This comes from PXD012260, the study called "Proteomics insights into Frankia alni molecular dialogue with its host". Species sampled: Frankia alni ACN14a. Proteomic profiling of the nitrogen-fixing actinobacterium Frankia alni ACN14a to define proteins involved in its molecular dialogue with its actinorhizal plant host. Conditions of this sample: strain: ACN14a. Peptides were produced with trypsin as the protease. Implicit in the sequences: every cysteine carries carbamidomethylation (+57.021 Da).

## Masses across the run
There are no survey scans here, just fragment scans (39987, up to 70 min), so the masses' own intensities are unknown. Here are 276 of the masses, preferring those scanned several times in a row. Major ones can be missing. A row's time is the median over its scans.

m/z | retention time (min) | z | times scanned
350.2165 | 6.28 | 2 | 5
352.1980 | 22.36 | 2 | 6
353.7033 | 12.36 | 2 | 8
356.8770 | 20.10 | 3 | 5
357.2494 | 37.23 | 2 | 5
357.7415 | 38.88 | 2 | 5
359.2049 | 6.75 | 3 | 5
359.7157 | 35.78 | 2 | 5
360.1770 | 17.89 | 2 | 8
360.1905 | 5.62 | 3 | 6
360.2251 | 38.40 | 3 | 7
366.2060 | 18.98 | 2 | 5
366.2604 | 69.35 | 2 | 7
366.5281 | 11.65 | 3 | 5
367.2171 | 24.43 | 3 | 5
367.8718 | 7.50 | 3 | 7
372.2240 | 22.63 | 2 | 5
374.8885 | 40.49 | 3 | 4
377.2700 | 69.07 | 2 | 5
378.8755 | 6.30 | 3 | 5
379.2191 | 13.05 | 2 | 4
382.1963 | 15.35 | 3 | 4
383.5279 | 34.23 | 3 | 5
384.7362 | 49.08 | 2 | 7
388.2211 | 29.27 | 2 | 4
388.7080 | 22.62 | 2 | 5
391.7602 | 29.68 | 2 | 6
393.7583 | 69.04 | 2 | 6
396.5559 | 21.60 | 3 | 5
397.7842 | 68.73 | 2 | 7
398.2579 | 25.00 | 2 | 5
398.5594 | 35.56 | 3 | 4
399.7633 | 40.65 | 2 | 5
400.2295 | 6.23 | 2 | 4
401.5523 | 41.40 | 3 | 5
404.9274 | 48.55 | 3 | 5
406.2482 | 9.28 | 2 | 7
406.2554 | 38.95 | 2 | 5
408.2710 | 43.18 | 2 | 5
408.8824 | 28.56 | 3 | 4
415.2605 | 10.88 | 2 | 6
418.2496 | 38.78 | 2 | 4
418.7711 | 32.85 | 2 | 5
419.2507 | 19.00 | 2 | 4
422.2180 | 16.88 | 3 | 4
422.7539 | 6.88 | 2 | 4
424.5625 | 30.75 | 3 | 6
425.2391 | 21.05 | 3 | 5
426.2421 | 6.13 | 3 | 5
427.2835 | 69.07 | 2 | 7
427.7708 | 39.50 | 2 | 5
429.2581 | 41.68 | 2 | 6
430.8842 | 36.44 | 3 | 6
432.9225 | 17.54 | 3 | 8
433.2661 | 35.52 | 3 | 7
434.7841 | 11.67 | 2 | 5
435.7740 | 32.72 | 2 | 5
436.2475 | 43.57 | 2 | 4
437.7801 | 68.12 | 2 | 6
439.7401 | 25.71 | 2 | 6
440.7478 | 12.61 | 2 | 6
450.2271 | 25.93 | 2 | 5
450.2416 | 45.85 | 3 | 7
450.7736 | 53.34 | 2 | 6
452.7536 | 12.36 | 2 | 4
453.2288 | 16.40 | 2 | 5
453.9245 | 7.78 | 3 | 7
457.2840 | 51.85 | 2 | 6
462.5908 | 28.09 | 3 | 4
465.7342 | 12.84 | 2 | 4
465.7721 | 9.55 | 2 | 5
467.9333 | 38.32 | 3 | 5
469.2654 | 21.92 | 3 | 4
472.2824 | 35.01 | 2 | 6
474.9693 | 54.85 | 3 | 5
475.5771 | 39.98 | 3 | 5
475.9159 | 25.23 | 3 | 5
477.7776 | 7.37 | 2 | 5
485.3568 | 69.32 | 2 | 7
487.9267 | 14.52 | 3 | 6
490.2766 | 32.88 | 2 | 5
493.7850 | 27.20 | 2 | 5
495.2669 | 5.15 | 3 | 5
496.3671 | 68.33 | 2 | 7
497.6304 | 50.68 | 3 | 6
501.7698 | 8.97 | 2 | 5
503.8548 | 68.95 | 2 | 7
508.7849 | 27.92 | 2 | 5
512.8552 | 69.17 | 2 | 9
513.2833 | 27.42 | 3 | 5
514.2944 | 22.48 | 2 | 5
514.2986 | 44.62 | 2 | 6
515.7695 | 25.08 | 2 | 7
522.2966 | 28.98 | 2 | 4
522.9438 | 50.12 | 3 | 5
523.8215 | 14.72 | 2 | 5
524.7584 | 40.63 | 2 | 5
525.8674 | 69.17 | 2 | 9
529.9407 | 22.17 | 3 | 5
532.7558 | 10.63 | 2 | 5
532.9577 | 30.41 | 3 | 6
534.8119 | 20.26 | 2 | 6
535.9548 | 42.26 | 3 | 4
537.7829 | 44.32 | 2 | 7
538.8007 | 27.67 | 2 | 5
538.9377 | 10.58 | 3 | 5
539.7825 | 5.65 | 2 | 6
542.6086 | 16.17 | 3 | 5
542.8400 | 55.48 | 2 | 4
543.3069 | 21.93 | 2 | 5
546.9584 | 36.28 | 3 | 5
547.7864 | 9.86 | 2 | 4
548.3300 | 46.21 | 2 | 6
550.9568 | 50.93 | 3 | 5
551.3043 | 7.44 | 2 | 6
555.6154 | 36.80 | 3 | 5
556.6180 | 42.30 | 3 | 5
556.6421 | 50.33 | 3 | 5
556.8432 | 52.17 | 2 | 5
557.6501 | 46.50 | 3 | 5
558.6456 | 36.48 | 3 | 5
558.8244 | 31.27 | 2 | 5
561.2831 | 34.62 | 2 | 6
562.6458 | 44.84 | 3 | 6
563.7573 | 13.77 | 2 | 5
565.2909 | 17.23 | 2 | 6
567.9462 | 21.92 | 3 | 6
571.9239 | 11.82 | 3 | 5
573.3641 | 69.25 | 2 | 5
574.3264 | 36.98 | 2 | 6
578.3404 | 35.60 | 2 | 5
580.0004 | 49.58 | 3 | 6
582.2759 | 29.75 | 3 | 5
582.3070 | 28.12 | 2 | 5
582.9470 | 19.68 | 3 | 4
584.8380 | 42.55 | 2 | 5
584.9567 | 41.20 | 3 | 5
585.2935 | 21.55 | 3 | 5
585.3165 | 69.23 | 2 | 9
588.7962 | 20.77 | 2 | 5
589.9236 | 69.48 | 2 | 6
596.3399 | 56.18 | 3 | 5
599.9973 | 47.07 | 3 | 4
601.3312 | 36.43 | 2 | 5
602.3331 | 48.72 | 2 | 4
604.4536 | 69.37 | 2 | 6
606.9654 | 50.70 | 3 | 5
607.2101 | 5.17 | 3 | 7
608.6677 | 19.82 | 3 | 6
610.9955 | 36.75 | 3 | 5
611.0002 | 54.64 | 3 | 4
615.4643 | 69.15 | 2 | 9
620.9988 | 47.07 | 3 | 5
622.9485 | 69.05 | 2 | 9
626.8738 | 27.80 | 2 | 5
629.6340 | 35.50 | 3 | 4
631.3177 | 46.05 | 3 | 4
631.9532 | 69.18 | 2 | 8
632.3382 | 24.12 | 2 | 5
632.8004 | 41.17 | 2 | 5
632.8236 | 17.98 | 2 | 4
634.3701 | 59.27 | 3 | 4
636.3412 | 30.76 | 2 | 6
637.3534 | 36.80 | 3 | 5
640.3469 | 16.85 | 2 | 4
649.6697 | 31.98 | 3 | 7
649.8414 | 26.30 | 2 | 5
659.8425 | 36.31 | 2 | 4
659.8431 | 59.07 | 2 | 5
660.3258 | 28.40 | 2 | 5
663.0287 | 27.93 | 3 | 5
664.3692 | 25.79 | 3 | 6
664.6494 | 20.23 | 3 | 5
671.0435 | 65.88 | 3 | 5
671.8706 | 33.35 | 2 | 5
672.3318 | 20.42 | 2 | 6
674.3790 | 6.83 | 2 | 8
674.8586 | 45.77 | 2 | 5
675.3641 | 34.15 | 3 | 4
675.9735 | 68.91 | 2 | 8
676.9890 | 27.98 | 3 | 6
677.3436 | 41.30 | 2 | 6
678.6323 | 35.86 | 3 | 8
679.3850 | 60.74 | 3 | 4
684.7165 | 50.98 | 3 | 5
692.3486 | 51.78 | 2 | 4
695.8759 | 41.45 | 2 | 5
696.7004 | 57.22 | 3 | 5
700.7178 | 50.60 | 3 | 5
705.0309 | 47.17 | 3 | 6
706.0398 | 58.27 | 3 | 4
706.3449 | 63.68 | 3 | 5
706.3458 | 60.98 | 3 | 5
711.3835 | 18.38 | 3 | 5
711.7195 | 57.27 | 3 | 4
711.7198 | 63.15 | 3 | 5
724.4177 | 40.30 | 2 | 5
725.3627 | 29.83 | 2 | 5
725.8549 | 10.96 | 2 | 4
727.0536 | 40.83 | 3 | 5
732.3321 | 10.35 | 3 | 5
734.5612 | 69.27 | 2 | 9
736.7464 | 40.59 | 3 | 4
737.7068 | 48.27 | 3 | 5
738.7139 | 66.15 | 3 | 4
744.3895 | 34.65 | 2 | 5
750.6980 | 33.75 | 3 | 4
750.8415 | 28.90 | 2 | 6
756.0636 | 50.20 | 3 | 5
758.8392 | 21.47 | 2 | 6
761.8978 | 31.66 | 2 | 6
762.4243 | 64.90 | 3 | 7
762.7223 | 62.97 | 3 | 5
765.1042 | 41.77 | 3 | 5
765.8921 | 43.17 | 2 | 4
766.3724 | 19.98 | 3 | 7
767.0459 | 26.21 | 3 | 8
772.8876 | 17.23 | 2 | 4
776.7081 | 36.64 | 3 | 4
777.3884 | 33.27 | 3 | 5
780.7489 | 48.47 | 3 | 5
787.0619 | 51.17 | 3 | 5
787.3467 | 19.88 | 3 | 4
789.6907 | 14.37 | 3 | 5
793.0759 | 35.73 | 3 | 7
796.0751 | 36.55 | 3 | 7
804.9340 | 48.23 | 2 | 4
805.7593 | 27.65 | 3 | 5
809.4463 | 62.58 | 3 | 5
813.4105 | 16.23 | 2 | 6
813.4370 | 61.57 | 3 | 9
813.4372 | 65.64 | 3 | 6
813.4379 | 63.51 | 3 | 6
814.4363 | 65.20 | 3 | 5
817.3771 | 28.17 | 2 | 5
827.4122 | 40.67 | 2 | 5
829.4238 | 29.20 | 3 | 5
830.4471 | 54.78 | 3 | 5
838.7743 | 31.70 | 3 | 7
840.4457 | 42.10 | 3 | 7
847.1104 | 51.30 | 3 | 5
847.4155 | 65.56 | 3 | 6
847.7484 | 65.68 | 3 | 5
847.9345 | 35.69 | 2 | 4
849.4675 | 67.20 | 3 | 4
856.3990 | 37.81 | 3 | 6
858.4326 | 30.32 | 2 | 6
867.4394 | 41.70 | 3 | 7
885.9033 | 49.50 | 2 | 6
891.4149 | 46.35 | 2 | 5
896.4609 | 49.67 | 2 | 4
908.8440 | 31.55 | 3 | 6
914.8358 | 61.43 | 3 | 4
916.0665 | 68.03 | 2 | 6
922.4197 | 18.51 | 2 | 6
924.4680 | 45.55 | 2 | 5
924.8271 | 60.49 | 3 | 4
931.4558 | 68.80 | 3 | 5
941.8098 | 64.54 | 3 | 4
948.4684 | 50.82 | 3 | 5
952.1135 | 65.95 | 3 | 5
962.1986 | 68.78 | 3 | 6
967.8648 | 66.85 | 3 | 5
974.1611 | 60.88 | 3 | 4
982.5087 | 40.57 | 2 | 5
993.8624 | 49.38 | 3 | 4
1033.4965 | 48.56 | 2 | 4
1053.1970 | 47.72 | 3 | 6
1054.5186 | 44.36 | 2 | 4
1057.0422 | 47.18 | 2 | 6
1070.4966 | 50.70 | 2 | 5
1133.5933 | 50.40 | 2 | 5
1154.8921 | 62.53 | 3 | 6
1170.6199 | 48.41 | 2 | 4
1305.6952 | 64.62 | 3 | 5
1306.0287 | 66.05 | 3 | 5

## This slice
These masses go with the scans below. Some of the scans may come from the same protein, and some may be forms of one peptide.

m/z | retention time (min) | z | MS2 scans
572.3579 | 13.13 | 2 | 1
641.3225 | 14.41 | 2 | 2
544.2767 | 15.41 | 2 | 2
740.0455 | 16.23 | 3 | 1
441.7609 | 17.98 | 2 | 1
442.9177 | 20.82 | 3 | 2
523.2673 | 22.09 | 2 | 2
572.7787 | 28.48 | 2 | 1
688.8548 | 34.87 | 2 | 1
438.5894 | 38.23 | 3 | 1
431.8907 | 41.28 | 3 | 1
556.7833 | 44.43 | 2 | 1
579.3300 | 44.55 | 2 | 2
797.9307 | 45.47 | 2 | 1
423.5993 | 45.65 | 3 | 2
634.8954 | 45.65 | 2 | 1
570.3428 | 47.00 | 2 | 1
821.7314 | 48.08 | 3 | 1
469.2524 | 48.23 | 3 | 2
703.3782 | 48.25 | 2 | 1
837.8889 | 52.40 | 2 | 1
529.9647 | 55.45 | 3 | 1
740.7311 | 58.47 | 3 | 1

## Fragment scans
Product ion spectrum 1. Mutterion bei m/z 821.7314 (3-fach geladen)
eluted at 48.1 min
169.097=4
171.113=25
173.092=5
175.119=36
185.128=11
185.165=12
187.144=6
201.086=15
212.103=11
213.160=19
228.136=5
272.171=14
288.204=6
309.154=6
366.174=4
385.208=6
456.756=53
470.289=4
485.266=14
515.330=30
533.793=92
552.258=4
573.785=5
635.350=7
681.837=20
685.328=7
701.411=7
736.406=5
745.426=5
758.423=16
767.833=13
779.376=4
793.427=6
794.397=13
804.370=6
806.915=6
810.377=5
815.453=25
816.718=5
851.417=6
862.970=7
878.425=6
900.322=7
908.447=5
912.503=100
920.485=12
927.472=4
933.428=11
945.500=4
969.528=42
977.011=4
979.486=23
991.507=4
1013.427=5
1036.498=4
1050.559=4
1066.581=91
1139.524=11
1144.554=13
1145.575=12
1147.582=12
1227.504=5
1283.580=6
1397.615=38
Proposed sequence: VAVDIHTDGACSGNPGPGGWGAVLR
Conf.: confident, 99%
Also possible: none close
Explained peaks:
- b2, 171.113
- y1, 175.119
- int VL-CO, 185.165
- int NP, 212.103
- int VL, 213.160
- int GAV, 228.136
- y2, 288.204
- int PGPG, 309.154
- int DIH, 366.174
- b4, 385.208
- y9++, 456.756
- y10++, 485.266
- y5, 515.330
- y11++, 533.793
- int PGPGGW, 552.258
- b6, 635.350
- y6, 701.411
- b7, 736.406
- y7, 758.423
- b16-NH3++, 767.833
- y8, 815.453
- b8, 851.417
- b9, 908.447
- y9, 912.503
- y10, 969.528
- b10, 979.486
- y11, 1066.581
- b11, 1139.524
- b13, 1283.580
- b14, 1397.615

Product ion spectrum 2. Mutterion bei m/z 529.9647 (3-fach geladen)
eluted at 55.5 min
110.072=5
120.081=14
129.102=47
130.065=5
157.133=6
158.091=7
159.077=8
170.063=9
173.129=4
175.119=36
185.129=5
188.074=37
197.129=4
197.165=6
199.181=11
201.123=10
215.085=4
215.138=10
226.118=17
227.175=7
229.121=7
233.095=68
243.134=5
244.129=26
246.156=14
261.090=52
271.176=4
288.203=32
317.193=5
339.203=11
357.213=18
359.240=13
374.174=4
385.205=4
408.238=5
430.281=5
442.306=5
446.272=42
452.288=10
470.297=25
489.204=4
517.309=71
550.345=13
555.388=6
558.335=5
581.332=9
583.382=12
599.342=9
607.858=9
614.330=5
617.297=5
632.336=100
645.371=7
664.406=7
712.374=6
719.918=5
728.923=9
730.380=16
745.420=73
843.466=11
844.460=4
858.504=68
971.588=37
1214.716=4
Proposed sequence: MEIDKLLLDASLAR
Conf.: confident, 99%
Also possible: none close
Explained peaks:
- int LA-CO, 157.133
- y1-NH3, 158.091
- int AS, 159.077
- int SL-CO, 173.129
- y1, 175.119
- int LA, 185.129
- int LL-CO, 199.181
- int SL, 201.123
- int EI-CO, 215.138
- int LL, 227.175
- a2, 233.095
- int EI, 243.134
- int DK, 244.129
- y2, 246.156
- b2, 261.090
- int IDK, 357.213
- y3, 359.240
- b3, 374.174
- y4, 446.272
- int IDKL, 470.297
- b4, 489.204
- y5, 517.309
- y10++, 550.345
- y11-NH3++, 599.342
- y11++, 607.858
- y6-H2O, 614.330
- b5, 617.297
- y6, 632.336
- y12++, 664.406
- b6-H2O, 712.374
- y13-H2O++, 719.918
- y13++, 728.923
- b6, 730.380
- y7, 745.420
- b7, 843.466
- y8, 858.504
- y9, 971.588
- y11, 1214.716

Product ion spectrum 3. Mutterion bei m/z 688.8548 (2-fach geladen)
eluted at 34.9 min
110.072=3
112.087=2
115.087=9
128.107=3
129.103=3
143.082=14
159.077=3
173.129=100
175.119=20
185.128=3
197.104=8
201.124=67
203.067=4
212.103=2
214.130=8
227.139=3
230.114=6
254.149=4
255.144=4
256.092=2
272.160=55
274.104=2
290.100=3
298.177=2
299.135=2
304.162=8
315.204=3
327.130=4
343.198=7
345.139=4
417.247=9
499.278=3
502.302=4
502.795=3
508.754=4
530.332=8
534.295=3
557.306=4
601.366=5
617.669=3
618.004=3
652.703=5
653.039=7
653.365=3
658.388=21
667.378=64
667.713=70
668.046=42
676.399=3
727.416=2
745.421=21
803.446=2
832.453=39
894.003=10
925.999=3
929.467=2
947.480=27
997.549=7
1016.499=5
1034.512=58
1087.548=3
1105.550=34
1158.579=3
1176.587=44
Proposed sequence: SIAASDSSGALLER
Conf.: confident, 99%
Also possible: none close
Explained peaks:
- immonium R-NH3, 112.087
- int AA-CO, 115.087
- int AA, 143.082
- int AS, 159.077
- a2, 173.129
- y1, 175.119
- int IA, 185.128
- b2, 201.124
- int SD, 203.067
- int AAS-H2O, 212.103
- int AAS, 230.114
- b3-H2O, 254.149
- int ASD-H2O, 256.092
- b3, 272.160
- int ASD, 274.104
- int SDS, 290.100
- y2, 304.162
- a4, 315.204
- b4, 343.198
- int AASD, 345.139
- y3, 417.247
- y10-H2O++, 508.754
- y4, 530.332
- y5, 601.366
- y6, 658.388
- y7-H2O, 727.416
- y7, 745.421
- y8, 832.453
- y9-H2O, 929.467
- y9, 947.480
- y10-H2O, 1016.499
- y10, 1034.512
- y11-H2O, 1087.548
- y11, 1105.550
- y12-H2O, 1158.579
- y12, 1176.587

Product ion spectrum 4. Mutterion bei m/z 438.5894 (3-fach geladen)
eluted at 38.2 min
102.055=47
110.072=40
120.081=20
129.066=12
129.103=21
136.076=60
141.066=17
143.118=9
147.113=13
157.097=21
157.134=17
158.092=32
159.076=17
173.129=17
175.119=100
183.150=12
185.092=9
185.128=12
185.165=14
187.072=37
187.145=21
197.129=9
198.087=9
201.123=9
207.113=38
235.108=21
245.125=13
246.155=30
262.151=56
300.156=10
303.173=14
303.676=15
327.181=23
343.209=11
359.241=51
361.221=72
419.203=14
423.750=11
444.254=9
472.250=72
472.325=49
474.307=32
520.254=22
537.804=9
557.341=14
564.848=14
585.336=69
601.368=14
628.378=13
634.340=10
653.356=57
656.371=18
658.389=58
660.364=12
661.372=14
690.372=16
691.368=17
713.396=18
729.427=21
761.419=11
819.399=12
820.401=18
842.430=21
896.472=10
Proposed sequence: RVSELAGEILAR
Conf.: confident, 99%
Also possible: none close
Explained peaks:
- immonium E, 102.055
- b2-NH3++, 120.081
- y1-NH3, 158.092
- y1, 175.119
- y2, 246.155
- b3, 343.209
- y3, 359.241
- a4, 444.254
- b4, 472.250
- y4, 472.325
- a5, 557.341
- b5, 585.336
- y5, 601.368
- a6, 628.378
- b6, 656.371
- y6, 658.389
- b7, 713.396
- y7, 729.427
- b8, 842.430
Further peaks fit a co-eluting peptide: EGIHTIGELVSR [z=3] - b2 187.072, y2 262.151, b3 300.156, y3 361.221, y4 474.307, y6 660.364

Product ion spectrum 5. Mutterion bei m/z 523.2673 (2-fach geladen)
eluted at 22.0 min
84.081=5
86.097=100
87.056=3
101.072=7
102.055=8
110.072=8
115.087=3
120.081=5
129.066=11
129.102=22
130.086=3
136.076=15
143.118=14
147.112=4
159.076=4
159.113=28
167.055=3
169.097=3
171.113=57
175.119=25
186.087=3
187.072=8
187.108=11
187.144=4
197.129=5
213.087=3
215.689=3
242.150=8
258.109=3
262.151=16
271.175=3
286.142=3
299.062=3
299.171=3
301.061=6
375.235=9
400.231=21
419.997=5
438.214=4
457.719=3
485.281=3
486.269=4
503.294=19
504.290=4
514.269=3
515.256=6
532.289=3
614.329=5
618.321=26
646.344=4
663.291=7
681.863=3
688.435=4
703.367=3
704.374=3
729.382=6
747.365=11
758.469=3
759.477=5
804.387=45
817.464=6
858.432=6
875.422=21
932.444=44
Proposed sequence: LGAGEDQLSR
Conf.: confident, 99%
Also possible: none close
Explained peaks:
- immonium L/I, 86.097
- immonium Q, 101.072
- immonium E, 102.055
- int GA, 129.066
- a2, 143.118
- int GE-CO, 159.076
- b2, 171.113
- y1, 175.119
- int GAG, 186.087
- int GE, 187.072
- b3, 242.150
- int AGE, 258.109
- y2, 262.151
- a4, 271.175
- b4, 299.171
- y3, 375.235
- y8++, 438.214
- y9-H2O++, 457.719
- y4-H2O, 485.281
- y4-NH3, 486.269
- y4, 503.294
- y5, 618.321
- y6, 747.365
- y7, 804.387
- y8, 875.422
- y9, 932.444

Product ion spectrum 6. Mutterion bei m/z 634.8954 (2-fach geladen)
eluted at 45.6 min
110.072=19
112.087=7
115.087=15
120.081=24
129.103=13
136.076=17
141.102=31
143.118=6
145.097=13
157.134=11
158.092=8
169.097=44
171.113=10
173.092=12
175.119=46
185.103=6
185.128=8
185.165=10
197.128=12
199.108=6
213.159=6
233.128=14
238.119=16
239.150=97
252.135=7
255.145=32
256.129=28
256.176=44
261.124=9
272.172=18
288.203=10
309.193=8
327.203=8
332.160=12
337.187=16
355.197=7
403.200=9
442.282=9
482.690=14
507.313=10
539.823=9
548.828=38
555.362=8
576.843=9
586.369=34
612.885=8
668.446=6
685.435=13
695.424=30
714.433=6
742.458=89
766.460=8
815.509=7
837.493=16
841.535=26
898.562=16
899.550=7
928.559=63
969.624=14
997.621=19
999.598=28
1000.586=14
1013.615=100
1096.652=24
Proposed sequence: VRPTFLLAVPR
Conf.: confident, 99%
Also possible: none close
Explained peaks:
- immonium R-NH3, 112.087
- immonium F, 120.081
- y1-NH3, 158.092
- y1, 175.119
- b2-NH3, 239.150
- y2-NH3, 255.145
- b2, 256.176
- y2, 272.172
- y4, 442.282
- y9++, 507.313
- y5, 555.362
- y10-NH3++, 576.843
- y6, 668.446
- b6, 714.433
- y7, 815.509
- b8, 898.562
- y8-NH3, 899.550
- a9, 969.624
- b9, 997.621
- y9, 1013.615
Further peaks fit a co-eluting peptide: ATPASVGVGQLLR [z=2] - b2 173.092, y2 288.203, y5 586.369, y6 685.435, y7 742.458, y9 928.559, y10 999.598, y11 1096.652

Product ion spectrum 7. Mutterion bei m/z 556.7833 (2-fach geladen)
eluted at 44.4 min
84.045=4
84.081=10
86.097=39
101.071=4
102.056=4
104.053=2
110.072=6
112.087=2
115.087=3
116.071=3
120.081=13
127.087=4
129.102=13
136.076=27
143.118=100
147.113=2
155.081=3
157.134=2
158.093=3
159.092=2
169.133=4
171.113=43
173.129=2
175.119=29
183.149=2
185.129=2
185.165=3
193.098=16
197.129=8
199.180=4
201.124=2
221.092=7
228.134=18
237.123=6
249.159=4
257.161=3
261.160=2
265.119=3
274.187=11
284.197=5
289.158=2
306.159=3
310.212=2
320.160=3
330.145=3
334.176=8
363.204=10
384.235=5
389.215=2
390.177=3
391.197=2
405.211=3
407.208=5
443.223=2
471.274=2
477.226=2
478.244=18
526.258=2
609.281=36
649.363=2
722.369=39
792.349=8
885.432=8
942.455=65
Proposed sequence: AVGYLMATMR
Conf.: confident, 99%
Also possible: none close
Explained peaks:
- immonium L/I, 86.097
- immonium M, 104.053
- immonium R-NH3, 112.087
- immonium Y, 136.076
- a2, 143.118
- y1-NH3, 158.093
- b2, 171.113
- y1, 175.119
- int GY-CO, 193.098
- int GY, 221.092
- b3, 228.134
- y2, 306.159
- int VGY, 320.160
- int GYL, 334.176
- a4, 363.204
- y3-NH3, 390.177
- b4, 391.197
- y3, 407.208
- y7++, 443.223
- y4, 478.244
- y5, 609.281
- y6, 722.369
- y7, 885.432
- y8, 942.455

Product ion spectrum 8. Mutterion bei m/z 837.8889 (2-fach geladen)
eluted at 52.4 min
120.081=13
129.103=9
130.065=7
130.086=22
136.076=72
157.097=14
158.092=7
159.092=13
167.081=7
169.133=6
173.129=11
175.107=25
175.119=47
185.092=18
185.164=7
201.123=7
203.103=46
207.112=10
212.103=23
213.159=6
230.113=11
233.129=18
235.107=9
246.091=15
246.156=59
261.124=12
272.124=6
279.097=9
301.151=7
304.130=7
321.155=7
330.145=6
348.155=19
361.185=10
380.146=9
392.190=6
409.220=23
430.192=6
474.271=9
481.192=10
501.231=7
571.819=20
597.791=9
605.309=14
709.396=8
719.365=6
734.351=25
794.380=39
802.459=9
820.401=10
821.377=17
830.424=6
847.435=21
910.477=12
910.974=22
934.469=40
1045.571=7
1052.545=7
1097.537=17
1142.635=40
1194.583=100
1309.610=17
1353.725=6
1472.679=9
Proposed sequence: TTYDPYSIEMIDAR
Conf.: confident, 99%
Also possible: none close
Explained peaks:
- immonium Y, 136.076
- y1-NH3, 158.092
- int SI-CO, 173.129
- a2, 175.107
- y1, 175.119
- b2-H2O, 185.092
- int SI, 201.123
- b2, 203.103
- int PY-CO, 233.129
- y2, 246.156
- int PY, 261.124
- int YD, 279.097
- b3-H2O, 348.155
- y3, 361.185
- int TYD, 380.146
- y4, 474.271
- b4, 481.192
- y10++, 597.791
- y5, 605.309
- y6, 734.351
- y7, 847.435
- y8, 934.469
- y9, 1097.537
- y10, 1194.583
- y11, 1309.610
- y12, 1472.679

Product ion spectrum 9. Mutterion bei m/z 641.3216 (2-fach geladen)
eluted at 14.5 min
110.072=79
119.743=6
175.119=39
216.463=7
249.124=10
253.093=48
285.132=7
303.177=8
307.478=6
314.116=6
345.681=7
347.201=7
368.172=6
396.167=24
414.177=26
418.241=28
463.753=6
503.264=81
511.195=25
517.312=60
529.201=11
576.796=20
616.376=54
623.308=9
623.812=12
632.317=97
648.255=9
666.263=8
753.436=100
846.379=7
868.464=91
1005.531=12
Proposed sequence: EFHDHVVATAR
Conf.: confident, 99%
Also possible: none close
Explained peaks:
- immonium H, 110.072
- y1, 175.119
- a2, 249.124
- int HD, 253.093
- int FH, 285.132
- y3, 347.201
- b3-H2O, 396.167
- b3, 414.177
- y4, 418.241
- y9++, 503.264
- b4-H2O, 511.195
- y5, 517.312
- b4, 529.201
- y10++, 576.796
- y6, 616.376
- precursor-H2O++, 632.317
- b5-H2O, 648.255
- b5, 666.263
- y7, 753.436
- b7-H2O, 846.379
- y8, 868.464
- y9, 1005.531

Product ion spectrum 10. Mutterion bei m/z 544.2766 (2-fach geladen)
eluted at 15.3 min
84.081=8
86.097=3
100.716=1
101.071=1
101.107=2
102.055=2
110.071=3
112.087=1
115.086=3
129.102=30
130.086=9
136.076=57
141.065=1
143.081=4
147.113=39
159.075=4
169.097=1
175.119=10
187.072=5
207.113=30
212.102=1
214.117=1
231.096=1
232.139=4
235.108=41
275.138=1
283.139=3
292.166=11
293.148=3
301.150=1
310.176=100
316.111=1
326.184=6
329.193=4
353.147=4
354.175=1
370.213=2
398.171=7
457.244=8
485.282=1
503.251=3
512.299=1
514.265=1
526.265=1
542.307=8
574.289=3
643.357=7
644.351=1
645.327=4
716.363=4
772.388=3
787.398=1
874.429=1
Proposed sequence: AAASAAAAGVDGR
Conf.: fairly confident, 90%
Also possible: none close
Explained peaks:
- immonium R-NH3, 112.087
- a2, 115.086
- b2, 143.081
- y1, 175.119
- b3, 214.117
- y2, 232.139
- b4-H2O, 283.139
- b4, 301.150
- b5-H2O, 354.175
- y5, 503.251
- b7, 514.265
- y6, 574.289
- y7, 645.327
- y8, 716.363
- y9, 787.398
- y10, 874.429

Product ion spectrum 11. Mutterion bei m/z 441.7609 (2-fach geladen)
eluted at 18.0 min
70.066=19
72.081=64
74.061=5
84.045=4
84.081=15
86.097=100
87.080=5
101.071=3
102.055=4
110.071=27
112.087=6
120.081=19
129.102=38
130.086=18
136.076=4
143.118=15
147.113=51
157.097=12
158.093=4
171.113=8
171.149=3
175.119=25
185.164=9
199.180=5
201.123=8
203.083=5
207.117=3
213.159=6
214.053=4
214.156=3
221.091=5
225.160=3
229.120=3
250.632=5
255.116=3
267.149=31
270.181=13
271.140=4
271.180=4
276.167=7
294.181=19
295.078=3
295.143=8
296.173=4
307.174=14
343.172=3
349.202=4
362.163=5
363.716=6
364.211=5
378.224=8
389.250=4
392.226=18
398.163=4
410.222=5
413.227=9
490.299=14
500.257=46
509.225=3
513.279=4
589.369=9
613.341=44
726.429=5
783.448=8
Proposed sequence: VGILSHTR
Conf.: confident, 99%
Also possible: none close
Explained peaks:
- immonium V, 72.081
- immonium T, 74.061
- immonium L/I, 86.097
- immonium H, 110.071
- immonium R-NH3, 112.087
- a2, 129.102
- int GI-CO, 143.118
- b2, 157.097
- y1-NH3, 158.093
- int GI, 171.113
- y1, 175.119
- int LS, 201.123
- y4++, 250.632
- b3, 270.181
- y2, 276.167
- y5++, 307.174
- y6++, 363.716
- y7++, 392.226
- y3, 413.227
- y4, 500.257
- y5, 613.341
- y6, 726.429
- y7, 783.448

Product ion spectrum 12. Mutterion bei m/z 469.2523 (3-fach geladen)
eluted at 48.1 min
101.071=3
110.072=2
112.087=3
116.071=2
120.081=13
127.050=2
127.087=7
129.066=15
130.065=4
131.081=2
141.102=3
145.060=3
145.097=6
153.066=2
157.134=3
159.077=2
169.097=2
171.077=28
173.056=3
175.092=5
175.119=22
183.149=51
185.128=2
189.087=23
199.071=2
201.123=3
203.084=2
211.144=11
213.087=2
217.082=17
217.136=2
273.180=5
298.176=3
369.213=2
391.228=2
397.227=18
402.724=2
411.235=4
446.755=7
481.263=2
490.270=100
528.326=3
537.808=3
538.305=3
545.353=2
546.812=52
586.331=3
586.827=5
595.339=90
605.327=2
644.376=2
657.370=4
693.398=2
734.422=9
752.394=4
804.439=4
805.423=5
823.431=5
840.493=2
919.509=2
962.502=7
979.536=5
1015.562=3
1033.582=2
Proposed sequence: TDPISAFETLRR
Conf.: confident, 99%
Also possible: none close
Explained peaks:
- immonium R-NH3, 112.087
- immonium F, 120.081
- int SA-CO, 131.081
- int SA, 159.077
- y1, 175.119
- int PI-CO, 183.149
- a2, 189.087
- b2-H2O, 199.071
- int IS, 201.123
- int PI, 211.144
- int DP, 213.087
- b2, 217.082
- y4++, 273.180
- int PIS, 298.176
- int PISA, 369.213
- y10+++, 397.227
- y6-NH3++, 402.724
- y6++, 411.235
- y7++, 446.755
- y8-H2O++, 481.263
- y8++, 490.270
- y4-NH3, 528.326
- y9-H2O++, 537.808
- y9-H2O++ iso1, 538.305
- y4, 545.353
- y9++, 546.812
- y10-H2O++, 586.331
- y10-NH3++, 586.827
- y10++, 595.339
- y5-NH3, 657.370
- y6-NH3, 804.439
- y8-NH3, 962.502
- y8, 979.536

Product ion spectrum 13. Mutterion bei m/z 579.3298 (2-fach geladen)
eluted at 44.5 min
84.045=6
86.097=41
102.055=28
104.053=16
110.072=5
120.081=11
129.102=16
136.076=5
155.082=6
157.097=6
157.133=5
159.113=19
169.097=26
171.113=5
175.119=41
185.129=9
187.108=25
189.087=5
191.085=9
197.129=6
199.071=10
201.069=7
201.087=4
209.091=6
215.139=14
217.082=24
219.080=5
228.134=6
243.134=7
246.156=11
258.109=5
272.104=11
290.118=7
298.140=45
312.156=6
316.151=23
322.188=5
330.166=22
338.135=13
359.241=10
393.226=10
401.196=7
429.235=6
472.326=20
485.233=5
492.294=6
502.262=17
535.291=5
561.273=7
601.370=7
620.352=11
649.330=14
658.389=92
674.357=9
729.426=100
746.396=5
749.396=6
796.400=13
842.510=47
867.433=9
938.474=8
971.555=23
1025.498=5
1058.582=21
Against scan 4, this peptide measures about 156.10 Da lighter. The peaks in common include scan 4's y1, y2, y3, y4, y5, y6 and y7. Shifted by that mass: that scan's b3 to 187.108 (b2 here), b4 to 316.151 (b3 here), b5 to 429.235 (b4 here).
Proposed sequence: VSELAGEILAR
Conf.: confident, 99%
Also possible: none close
Explained peaks:
- immonium E-H2O, 84.045
- immonium L/I, 86.097
- immonium E, 102.055
- int LA-CO, 157.133
- a2, 159.113
- b2-H2O, 169.097
- y1, 175.119
- int LA, 185.129
- b2, 187.108
- int SE-CO, 189.087
- int SE-H2O, 199.071
- int EL-CO, 215.139
- int SE, 217.082
- int EL, 243.134
- y2, 246.156
- int AGE, 258.109
- b3-H2O, 298.140
- int SEL-H2O, 312.156
- b3, 316.151
- int SEL, 330.166
- y3, 359.241
- b4, 429.235
- y4, 472.326
- y5, 601.370
- y6, 658.389
- y7, 729.426
- y8, 842.510
- y9, 971.555
- y10, 1058.582

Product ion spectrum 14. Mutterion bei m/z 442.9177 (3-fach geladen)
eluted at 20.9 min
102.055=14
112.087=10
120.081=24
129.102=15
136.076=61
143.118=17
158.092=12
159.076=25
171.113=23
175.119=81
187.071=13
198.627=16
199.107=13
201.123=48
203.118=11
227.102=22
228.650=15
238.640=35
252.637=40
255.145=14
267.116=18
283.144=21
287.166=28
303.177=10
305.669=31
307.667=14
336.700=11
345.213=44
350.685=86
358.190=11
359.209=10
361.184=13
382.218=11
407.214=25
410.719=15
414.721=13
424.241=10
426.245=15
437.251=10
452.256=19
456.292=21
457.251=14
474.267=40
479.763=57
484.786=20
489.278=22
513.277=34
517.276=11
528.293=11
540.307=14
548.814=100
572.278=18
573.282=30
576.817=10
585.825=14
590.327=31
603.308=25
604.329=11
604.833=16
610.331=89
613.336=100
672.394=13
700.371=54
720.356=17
Proposed sequence: VEQVRGEAPALR with an M+2 precursor
Conf.: leaning, 75%
Also possible: none close
Explained peaks:
- immonium E, 102.055
- immonium R-NH3, 112.087
- y1-NH3, 158.092
- y1, 175.119
- a2, 201.123
- y4++, 228.650
- y8-H2O++, 426.245
- y4, 456.292
- y9++, 484.786
- int EQVR, 513.277
- y10-NH3++, 540.307
- y10++, 548.814
- y11-H2O++, 604.329
- y11-H2O++ iso1, 604.833
- y11++, 613.336

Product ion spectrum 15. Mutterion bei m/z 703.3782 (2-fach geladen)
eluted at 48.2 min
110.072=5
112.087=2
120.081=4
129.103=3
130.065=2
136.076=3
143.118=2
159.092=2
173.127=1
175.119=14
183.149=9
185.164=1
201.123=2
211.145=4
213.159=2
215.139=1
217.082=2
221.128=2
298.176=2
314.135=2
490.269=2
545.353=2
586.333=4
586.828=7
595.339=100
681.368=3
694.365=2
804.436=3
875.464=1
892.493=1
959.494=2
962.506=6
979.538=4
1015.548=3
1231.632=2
The same neutral mass as scan 12, at another charge and at about the same time. The peaks in common include that scan's b2, y1, y4, y8, y8++ and y10++.
Proposed sequence: TDPISAFETLRR
Conf.: confident, 99%
Also possible: none close
Explained peaks:
- immonium R-NH3, 112.087
- immonium F, 120.081
- int IS-CO, 173.127
- y1, 175.119
- int PI-CO, 183.149
- int IS, 201.123
- int PI, 211.145
- int TL, 215.139
- b2, 217.082
- int PIS, 298.176
- b3, 314.135
- y8++, 490.269
- y4, 545.353
- y10-H2O++, 586.333
- y10-NH3++, 586.828
- y10++, 595.339
- precursor-H2O++, 694.365
- y6-NH3, 804.436
- y7, 892.493
- y8-NH3, 962.506
- y8, 979.538
- b11, 1231.632

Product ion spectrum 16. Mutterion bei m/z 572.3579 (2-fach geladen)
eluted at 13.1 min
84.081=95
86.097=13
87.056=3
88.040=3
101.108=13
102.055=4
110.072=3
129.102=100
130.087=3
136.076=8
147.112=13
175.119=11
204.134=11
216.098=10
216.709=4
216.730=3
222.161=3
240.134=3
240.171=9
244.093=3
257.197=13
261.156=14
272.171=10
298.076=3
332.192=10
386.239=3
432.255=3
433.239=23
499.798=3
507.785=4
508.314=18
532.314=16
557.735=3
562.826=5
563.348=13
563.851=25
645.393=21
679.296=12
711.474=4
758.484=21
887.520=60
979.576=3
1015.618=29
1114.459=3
Proposed sequence: KKELLVTAGGK
Conf.: confident, 99%
Also possible: none close
Explained peaks:
- immonium K-NH3, 84.081
- immonium L/I, 86.097
- a1, 101.108
- immonium E, 102.055
- y1-H2O, 129.102
- y1-NH3, 130.087
- y1, 147.112
- y2, 204.134
- b2-NH3, 240.171
- b2, 257.197
- y3, 261.156
- y4, 332.192
- b3, 386.239
- y5, 433.239
- y10-NH3++, 499.798
- y10++, 508.314
- y6, 532.314
- precursor-H2O++, 563.348
- precursor-NH3++, 563.851
- y7, 645.393
- b6, 711.474
- y8, 758.484
- y9, 887.520
- y10, 1015.618

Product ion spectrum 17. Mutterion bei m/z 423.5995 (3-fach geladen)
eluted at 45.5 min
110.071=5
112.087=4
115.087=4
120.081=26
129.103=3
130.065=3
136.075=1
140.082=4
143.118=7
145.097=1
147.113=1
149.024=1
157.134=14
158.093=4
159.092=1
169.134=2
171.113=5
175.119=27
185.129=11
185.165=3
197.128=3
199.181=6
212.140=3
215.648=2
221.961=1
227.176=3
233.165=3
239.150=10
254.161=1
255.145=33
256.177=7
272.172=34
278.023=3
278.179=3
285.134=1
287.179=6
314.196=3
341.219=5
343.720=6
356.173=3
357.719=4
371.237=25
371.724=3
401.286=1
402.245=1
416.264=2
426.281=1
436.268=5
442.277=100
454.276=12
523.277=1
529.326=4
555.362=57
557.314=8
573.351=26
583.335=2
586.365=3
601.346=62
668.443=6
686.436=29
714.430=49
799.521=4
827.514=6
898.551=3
Same neutral mass as scan 6, in a different charge state and at about the same time. The peaks in common include that scan's b2, b6, b8, y1, y2, y4, y5 and y6.
Proposed sequence: VRPTFLLAVPR
Conf.: confident, 99%
Also possible: none close
Explained peaks:
- immonium R-NH3, 112.087
- b2-NH3++, 120.081
- int AV-CO, 143.118
- int LA-CO, 157.134
- y1-NH3, 158.093
- int VP-CO, 169.134
- int AV, 171.113
- y1, 175.119
- int LA, 185.129
- int VP, 197.128
- int LL-CO, 199.181
- int LL, 227.176
- b2-NH3, 239.150
- y2-H2O, 254.161
- y2-NH3, 255.145
- b2, 256.177
- y2, 272.172
- b6++, 357.719
- y3, 371.237
- a4, 426.281
- b4-H2O, 436.268
- y4, 442.277
- b4, 454.276
- y5, 555.362
- a5, 573.351
- b5-H2O, 583.335
- b5, 601.346
- y6, 668.443
- a6, 686.436
- b6, 714.430
- a7, 799.521
- b7, 827.514
- b8, 898.551

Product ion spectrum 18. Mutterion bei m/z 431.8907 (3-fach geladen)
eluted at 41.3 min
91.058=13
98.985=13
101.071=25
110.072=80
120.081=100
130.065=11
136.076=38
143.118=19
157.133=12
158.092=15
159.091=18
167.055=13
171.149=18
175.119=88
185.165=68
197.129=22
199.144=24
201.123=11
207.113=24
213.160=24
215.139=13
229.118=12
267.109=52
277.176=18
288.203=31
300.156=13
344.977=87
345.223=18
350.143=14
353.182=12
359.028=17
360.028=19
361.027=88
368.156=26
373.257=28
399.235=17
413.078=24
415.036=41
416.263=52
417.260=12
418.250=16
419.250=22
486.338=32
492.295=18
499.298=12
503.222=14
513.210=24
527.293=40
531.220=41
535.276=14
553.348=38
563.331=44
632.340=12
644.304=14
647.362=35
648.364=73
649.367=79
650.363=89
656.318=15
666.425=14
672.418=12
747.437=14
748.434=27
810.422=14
Proposed sequence: HETYLSFQLR
Conf.: confident, 99%
Also possible: none close
Explained peaks:
- immonium Q, 101.071
- immonium H, 110.072
- immonium F, 120.081
- immonium Y, 136.076
- y1-NH3, 158.092
- y1, 175.119
- b2, 267.109
- y2, 288.203
- b3-H2O, 350.143
- b3, 368.156
- y3-NH3, 399.235
- y3, 416.263
- a4, 503.222
- b4-H2O, 513.210
- b4, 531.220
- y4, 563.331
- b5, 644.304
- y5, 650.363
Further peaks fit a co-eluting peptide: RIAGEPWIVVR [z=3] - y3 373.257, y4 486.338, b5 527.293, y5 672.418, b7 810.422

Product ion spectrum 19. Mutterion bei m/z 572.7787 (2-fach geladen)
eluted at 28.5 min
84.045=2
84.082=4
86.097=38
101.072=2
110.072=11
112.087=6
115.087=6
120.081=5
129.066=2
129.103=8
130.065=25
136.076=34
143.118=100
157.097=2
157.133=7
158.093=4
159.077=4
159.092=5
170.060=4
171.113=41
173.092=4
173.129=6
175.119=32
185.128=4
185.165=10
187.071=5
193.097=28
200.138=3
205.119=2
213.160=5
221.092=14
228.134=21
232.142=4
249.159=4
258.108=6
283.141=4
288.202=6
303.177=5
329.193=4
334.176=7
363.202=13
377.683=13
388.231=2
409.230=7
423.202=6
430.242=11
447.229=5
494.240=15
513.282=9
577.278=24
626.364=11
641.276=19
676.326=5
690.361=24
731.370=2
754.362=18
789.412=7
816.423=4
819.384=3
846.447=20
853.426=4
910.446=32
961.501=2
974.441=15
Against scan 7, the neutral mass is about 31.99 Da heavier. The peaks in common include scan 7's b2, b3 and y1. Moved by the same mass: that scan's y5 to 641.276, y6 to 754.362, y8 to 974.441.
Proposed sequence: AVGYLM[Oxidation]ATM[Oxidation]R
Conf.: confident, 99%
Also possible: none close
Explained peaks:
- immonium L/I, 86.097
- immonium R-NH3, 112.087
- int VG-CO, 129.103
- immonium Y, 136.076
- a2, 143.118
- int VG, 157.097
- y1-NH3, 158.093
- b2, 171.113
- int AT, 173.092
- y1, 175.119
- int GY-CO, 193.097
- a3, 200.138
- int GY, 221.092
- b3, 228.134
- int GYL, 334.176
- y6++, 377.683
- y3, 423.202
- y4-CH4SO, 430.242
- y4, 494.240
- y5-CH4SO, 577.278
- y5, 641.276
- y6-CH4SO, 690.361
- y6, 754.362
- y7-CH4SO, 853.426
- y8-CH4SO, 910.446
- y8, 974.441

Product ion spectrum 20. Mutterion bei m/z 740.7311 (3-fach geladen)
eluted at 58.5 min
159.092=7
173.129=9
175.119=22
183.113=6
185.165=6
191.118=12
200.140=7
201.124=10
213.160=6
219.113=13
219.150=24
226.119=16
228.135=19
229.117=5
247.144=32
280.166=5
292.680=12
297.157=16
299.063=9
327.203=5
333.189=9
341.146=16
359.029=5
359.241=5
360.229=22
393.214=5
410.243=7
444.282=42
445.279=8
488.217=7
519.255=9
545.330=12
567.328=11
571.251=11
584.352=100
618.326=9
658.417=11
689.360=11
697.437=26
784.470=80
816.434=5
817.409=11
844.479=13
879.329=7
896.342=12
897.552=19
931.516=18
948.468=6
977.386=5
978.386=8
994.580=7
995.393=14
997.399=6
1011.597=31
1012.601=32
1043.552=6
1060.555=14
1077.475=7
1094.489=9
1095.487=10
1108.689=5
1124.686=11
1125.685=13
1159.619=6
Proposed sequence: FVILPQDFTVESGELTPSLK
Conf.: fairly confident, 90%
Also possible: none close
Explained peaks:
- a2, 219.150
- b2, 247.144
- int PQD, 341.146
- b3, 360.229
- y4, 444.282
- int PQDF, 488.217
- y5, 545.330
- y6, 658.417
- y15-NH3++, 817.409
- y8, 844.479
- y9, 931.516
- b9-H2O, 1043.552
- y10, 1060.555
- y11, 1159.619

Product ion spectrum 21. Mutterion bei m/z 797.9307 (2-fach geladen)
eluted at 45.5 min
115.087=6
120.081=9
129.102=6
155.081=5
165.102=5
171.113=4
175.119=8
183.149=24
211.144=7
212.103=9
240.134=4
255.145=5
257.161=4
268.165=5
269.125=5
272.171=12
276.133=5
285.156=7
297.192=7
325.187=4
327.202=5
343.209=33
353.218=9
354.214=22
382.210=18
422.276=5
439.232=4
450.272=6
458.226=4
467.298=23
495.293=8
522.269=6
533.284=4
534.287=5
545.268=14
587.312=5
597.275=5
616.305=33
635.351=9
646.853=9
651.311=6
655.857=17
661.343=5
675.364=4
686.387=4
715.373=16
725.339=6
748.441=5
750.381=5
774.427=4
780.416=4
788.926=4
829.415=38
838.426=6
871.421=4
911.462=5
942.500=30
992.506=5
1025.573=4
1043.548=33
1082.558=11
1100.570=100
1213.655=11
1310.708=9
Proposed sequence: LGGGPIGTLNVASDAPR
Conf.: confident, 99%
Also possible: none close
Explained peaks:
- int GP, 155.081
- b2, 171.113
- y1, 175.119
- int PI-CO, 183.149
- int PI, 211.144
- int GGP, 212.103
- y2-NH3, 255.145
- a4, 257.161
- int GPI, 268.165
- int GGGP, 269.125
- y2, 272.171
- b4, 285.156
- int GGPI, 325.187
- int LNV, 327.202
- y3, 343.209
- a5, 354.214
- b5, 382.210
- a6, 467.298
- b6, 495.293
- y5, 545.268
- y6, 616.305
- b8-H2O, 635.351
- y13-H2O++, 646.853
- y13++, 655.857
- y14-H2O++, 675.364
- y7, 715.373
- b9-H2O, 748.441
- precursor-H2O++, 788.926
- y8, 829.415
- y9, 942.500
- y10, 1043.548
- y11-H2O, 1082.558
- y11, 1100.570
- y12, 1213.655
- y13, 1310.708

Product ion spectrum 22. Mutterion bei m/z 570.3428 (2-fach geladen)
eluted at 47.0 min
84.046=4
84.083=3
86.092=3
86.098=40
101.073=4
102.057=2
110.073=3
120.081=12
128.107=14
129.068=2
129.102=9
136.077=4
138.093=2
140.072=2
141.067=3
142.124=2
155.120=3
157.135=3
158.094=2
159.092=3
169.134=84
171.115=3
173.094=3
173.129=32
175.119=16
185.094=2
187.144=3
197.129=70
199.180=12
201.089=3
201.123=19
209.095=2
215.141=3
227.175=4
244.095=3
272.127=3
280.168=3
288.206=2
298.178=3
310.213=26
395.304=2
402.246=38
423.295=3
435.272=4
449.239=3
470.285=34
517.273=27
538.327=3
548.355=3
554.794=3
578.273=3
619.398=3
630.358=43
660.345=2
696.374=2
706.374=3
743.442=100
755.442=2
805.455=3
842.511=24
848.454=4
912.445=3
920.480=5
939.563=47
Proposed sequence: VTPVLLDGGIR
Conf.: confident, 99%
Also possible: none close
Explained peaks:
- immonium L/I, 86.098
- y1-NH3, 158.094
- int PV-CO, 169.134
- int GI, 171.115
- a2, 173.129
- y1, 175.119
- int PV, 197.129
- int LL-CO, 199.180
- b2, 201.123
- int LL, 227.175
- b3-H2O, 280.168
- y2, 288.206
- b3, 298.178
- int PVL, 310.213
- y4, 402.246
- int PVLL, 423.295
- y9++, 470.285
- y5, 517.273
- int PVLLD, 538.327
- y6, 630.358
- y7, 743.442
- y8, 842.511
- y9, 939.563
Further peaks fit a co-eluting peptide: QTNEWKDGEALFLR [z=3] - y3 435.272, y4 548.355, y7 805.455, y8 920.480

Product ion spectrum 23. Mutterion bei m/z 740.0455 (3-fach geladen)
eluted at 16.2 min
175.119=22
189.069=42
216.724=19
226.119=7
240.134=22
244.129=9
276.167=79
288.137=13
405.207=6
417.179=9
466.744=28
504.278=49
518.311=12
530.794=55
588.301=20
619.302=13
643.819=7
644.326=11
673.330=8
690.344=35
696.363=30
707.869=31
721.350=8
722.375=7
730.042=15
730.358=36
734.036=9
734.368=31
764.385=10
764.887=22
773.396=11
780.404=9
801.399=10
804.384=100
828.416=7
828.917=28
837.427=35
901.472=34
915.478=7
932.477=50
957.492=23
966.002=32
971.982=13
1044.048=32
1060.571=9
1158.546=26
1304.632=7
Proposed sequence: no peptide assigned

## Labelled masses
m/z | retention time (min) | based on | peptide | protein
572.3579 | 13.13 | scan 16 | KKELLVTAGGK | Acyl-CoA synthetase (Q0RFK5)
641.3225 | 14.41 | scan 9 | EFHDHVVATAR | Acyl-CoA synthetase (Q0RFK5)
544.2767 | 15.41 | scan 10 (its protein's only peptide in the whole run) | AAASAAAAGVDGR | SAM-dependent methyltransferase (Q0RJ94) (rests on one peptide)
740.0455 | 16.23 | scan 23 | no label | -
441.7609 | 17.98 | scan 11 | VGILSHTR | Acyl-CoA synthetase (Q0RFK5)
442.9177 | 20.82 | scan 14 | VEQVRGEAPALR with an M+2 precursor (uncertain) | Acyl-CoA synthetase (Q0RFK5), if the peptide is right
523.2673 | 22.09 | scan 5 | LGAGEDQLSR | Integral membrane protein (Q0RUM0)
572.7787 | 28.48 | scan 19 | AVGYLM[Oxidation]ATM[Oxidation]R | Transcriptional activator protein traR (Q0RBE3)
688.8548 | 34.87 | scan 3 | SIAASDSSGALLER | Transcriptional activator protein traR (Q0RBE3)
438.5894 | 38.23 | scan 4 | RVSELAGEILAR | Transcriptional activator protein traR (Q0RBE3)
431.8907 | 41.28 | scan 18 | HETYLSFQLR | Integral membrane protein (Q0RUM0)
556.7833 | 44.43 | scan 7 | AVGYLMATMR | Transcriptional activator protein traR (Q0RBE3)
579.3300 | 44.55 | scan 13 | VSELAGEILAR | Transcriptional activator protein traR (Q0RBE3)
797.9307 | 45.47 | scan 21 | LGGGPIGTLNVASDAPR | Transcriptional activator protein traR (Q0RBE3)
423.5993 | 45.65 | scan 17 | VRPTFLLAVPR | Acyl-CoA synthetase (Q0RFK5)
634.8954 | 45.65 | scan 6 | VRPTFLLAVPR | Acyl-CoA synthetase (Q0RFK5)
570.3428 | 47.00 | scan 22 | VTPVLLDGGIR | Transcriptional activator protein traR (Q0RBE3)
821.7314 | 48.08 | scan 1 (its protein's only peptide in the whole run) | VAVDIHTDGACSGNPGPGGWGAVLR | rnhA (rests on one peptide)
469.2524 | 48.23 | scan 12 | TDPISAFETLRR | Transcriptional activator protein traR (Q0RBE3)
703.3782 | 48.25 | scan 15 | TDPISAFETLRR | Transcriptional activator protein traR (Q0RBE3)
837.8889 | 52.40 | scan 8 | TTYDPYSIEMIDAR | Integral membrane protein (Q0RUM0)
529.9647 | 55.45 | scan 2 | MEIDKLLLDASLAR | Transcriptional activator protein traR (Q0RBE3)
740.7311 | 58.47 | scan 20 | FVILPQDFTVESGELTPSLK | Acyl-CoA synthetase (Q0RFK5)

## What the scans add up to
- Scans 2, 3, 4, 7, 12, 13, 15, 19, 21 and 22: 8 peptides of Transcriptional activator protein traR (FRAAL6620, Q0RBE3). These scans cover residues 1-14, 58-71, 105-115, 124-140, 190-211 and 219-230 of its 234 residues.
- Scans 5, 8 and 18: 3 peptides of Integral membrane protein (FRAAL0036, Q0RUM0). These scans cover residues 98-107, 231-240 and 295-308 of its 500 residues.
- Scans 6, 9, 11, 16, 17 and 20: 5 peptides of Acyl-CoA synthetase (FRAAL5098, Q0RFK5). These scans cover residues 50-60, 73-80, 265-275, 459-469 and 558-577 of its 601 residues. Scan 14 may belong here too.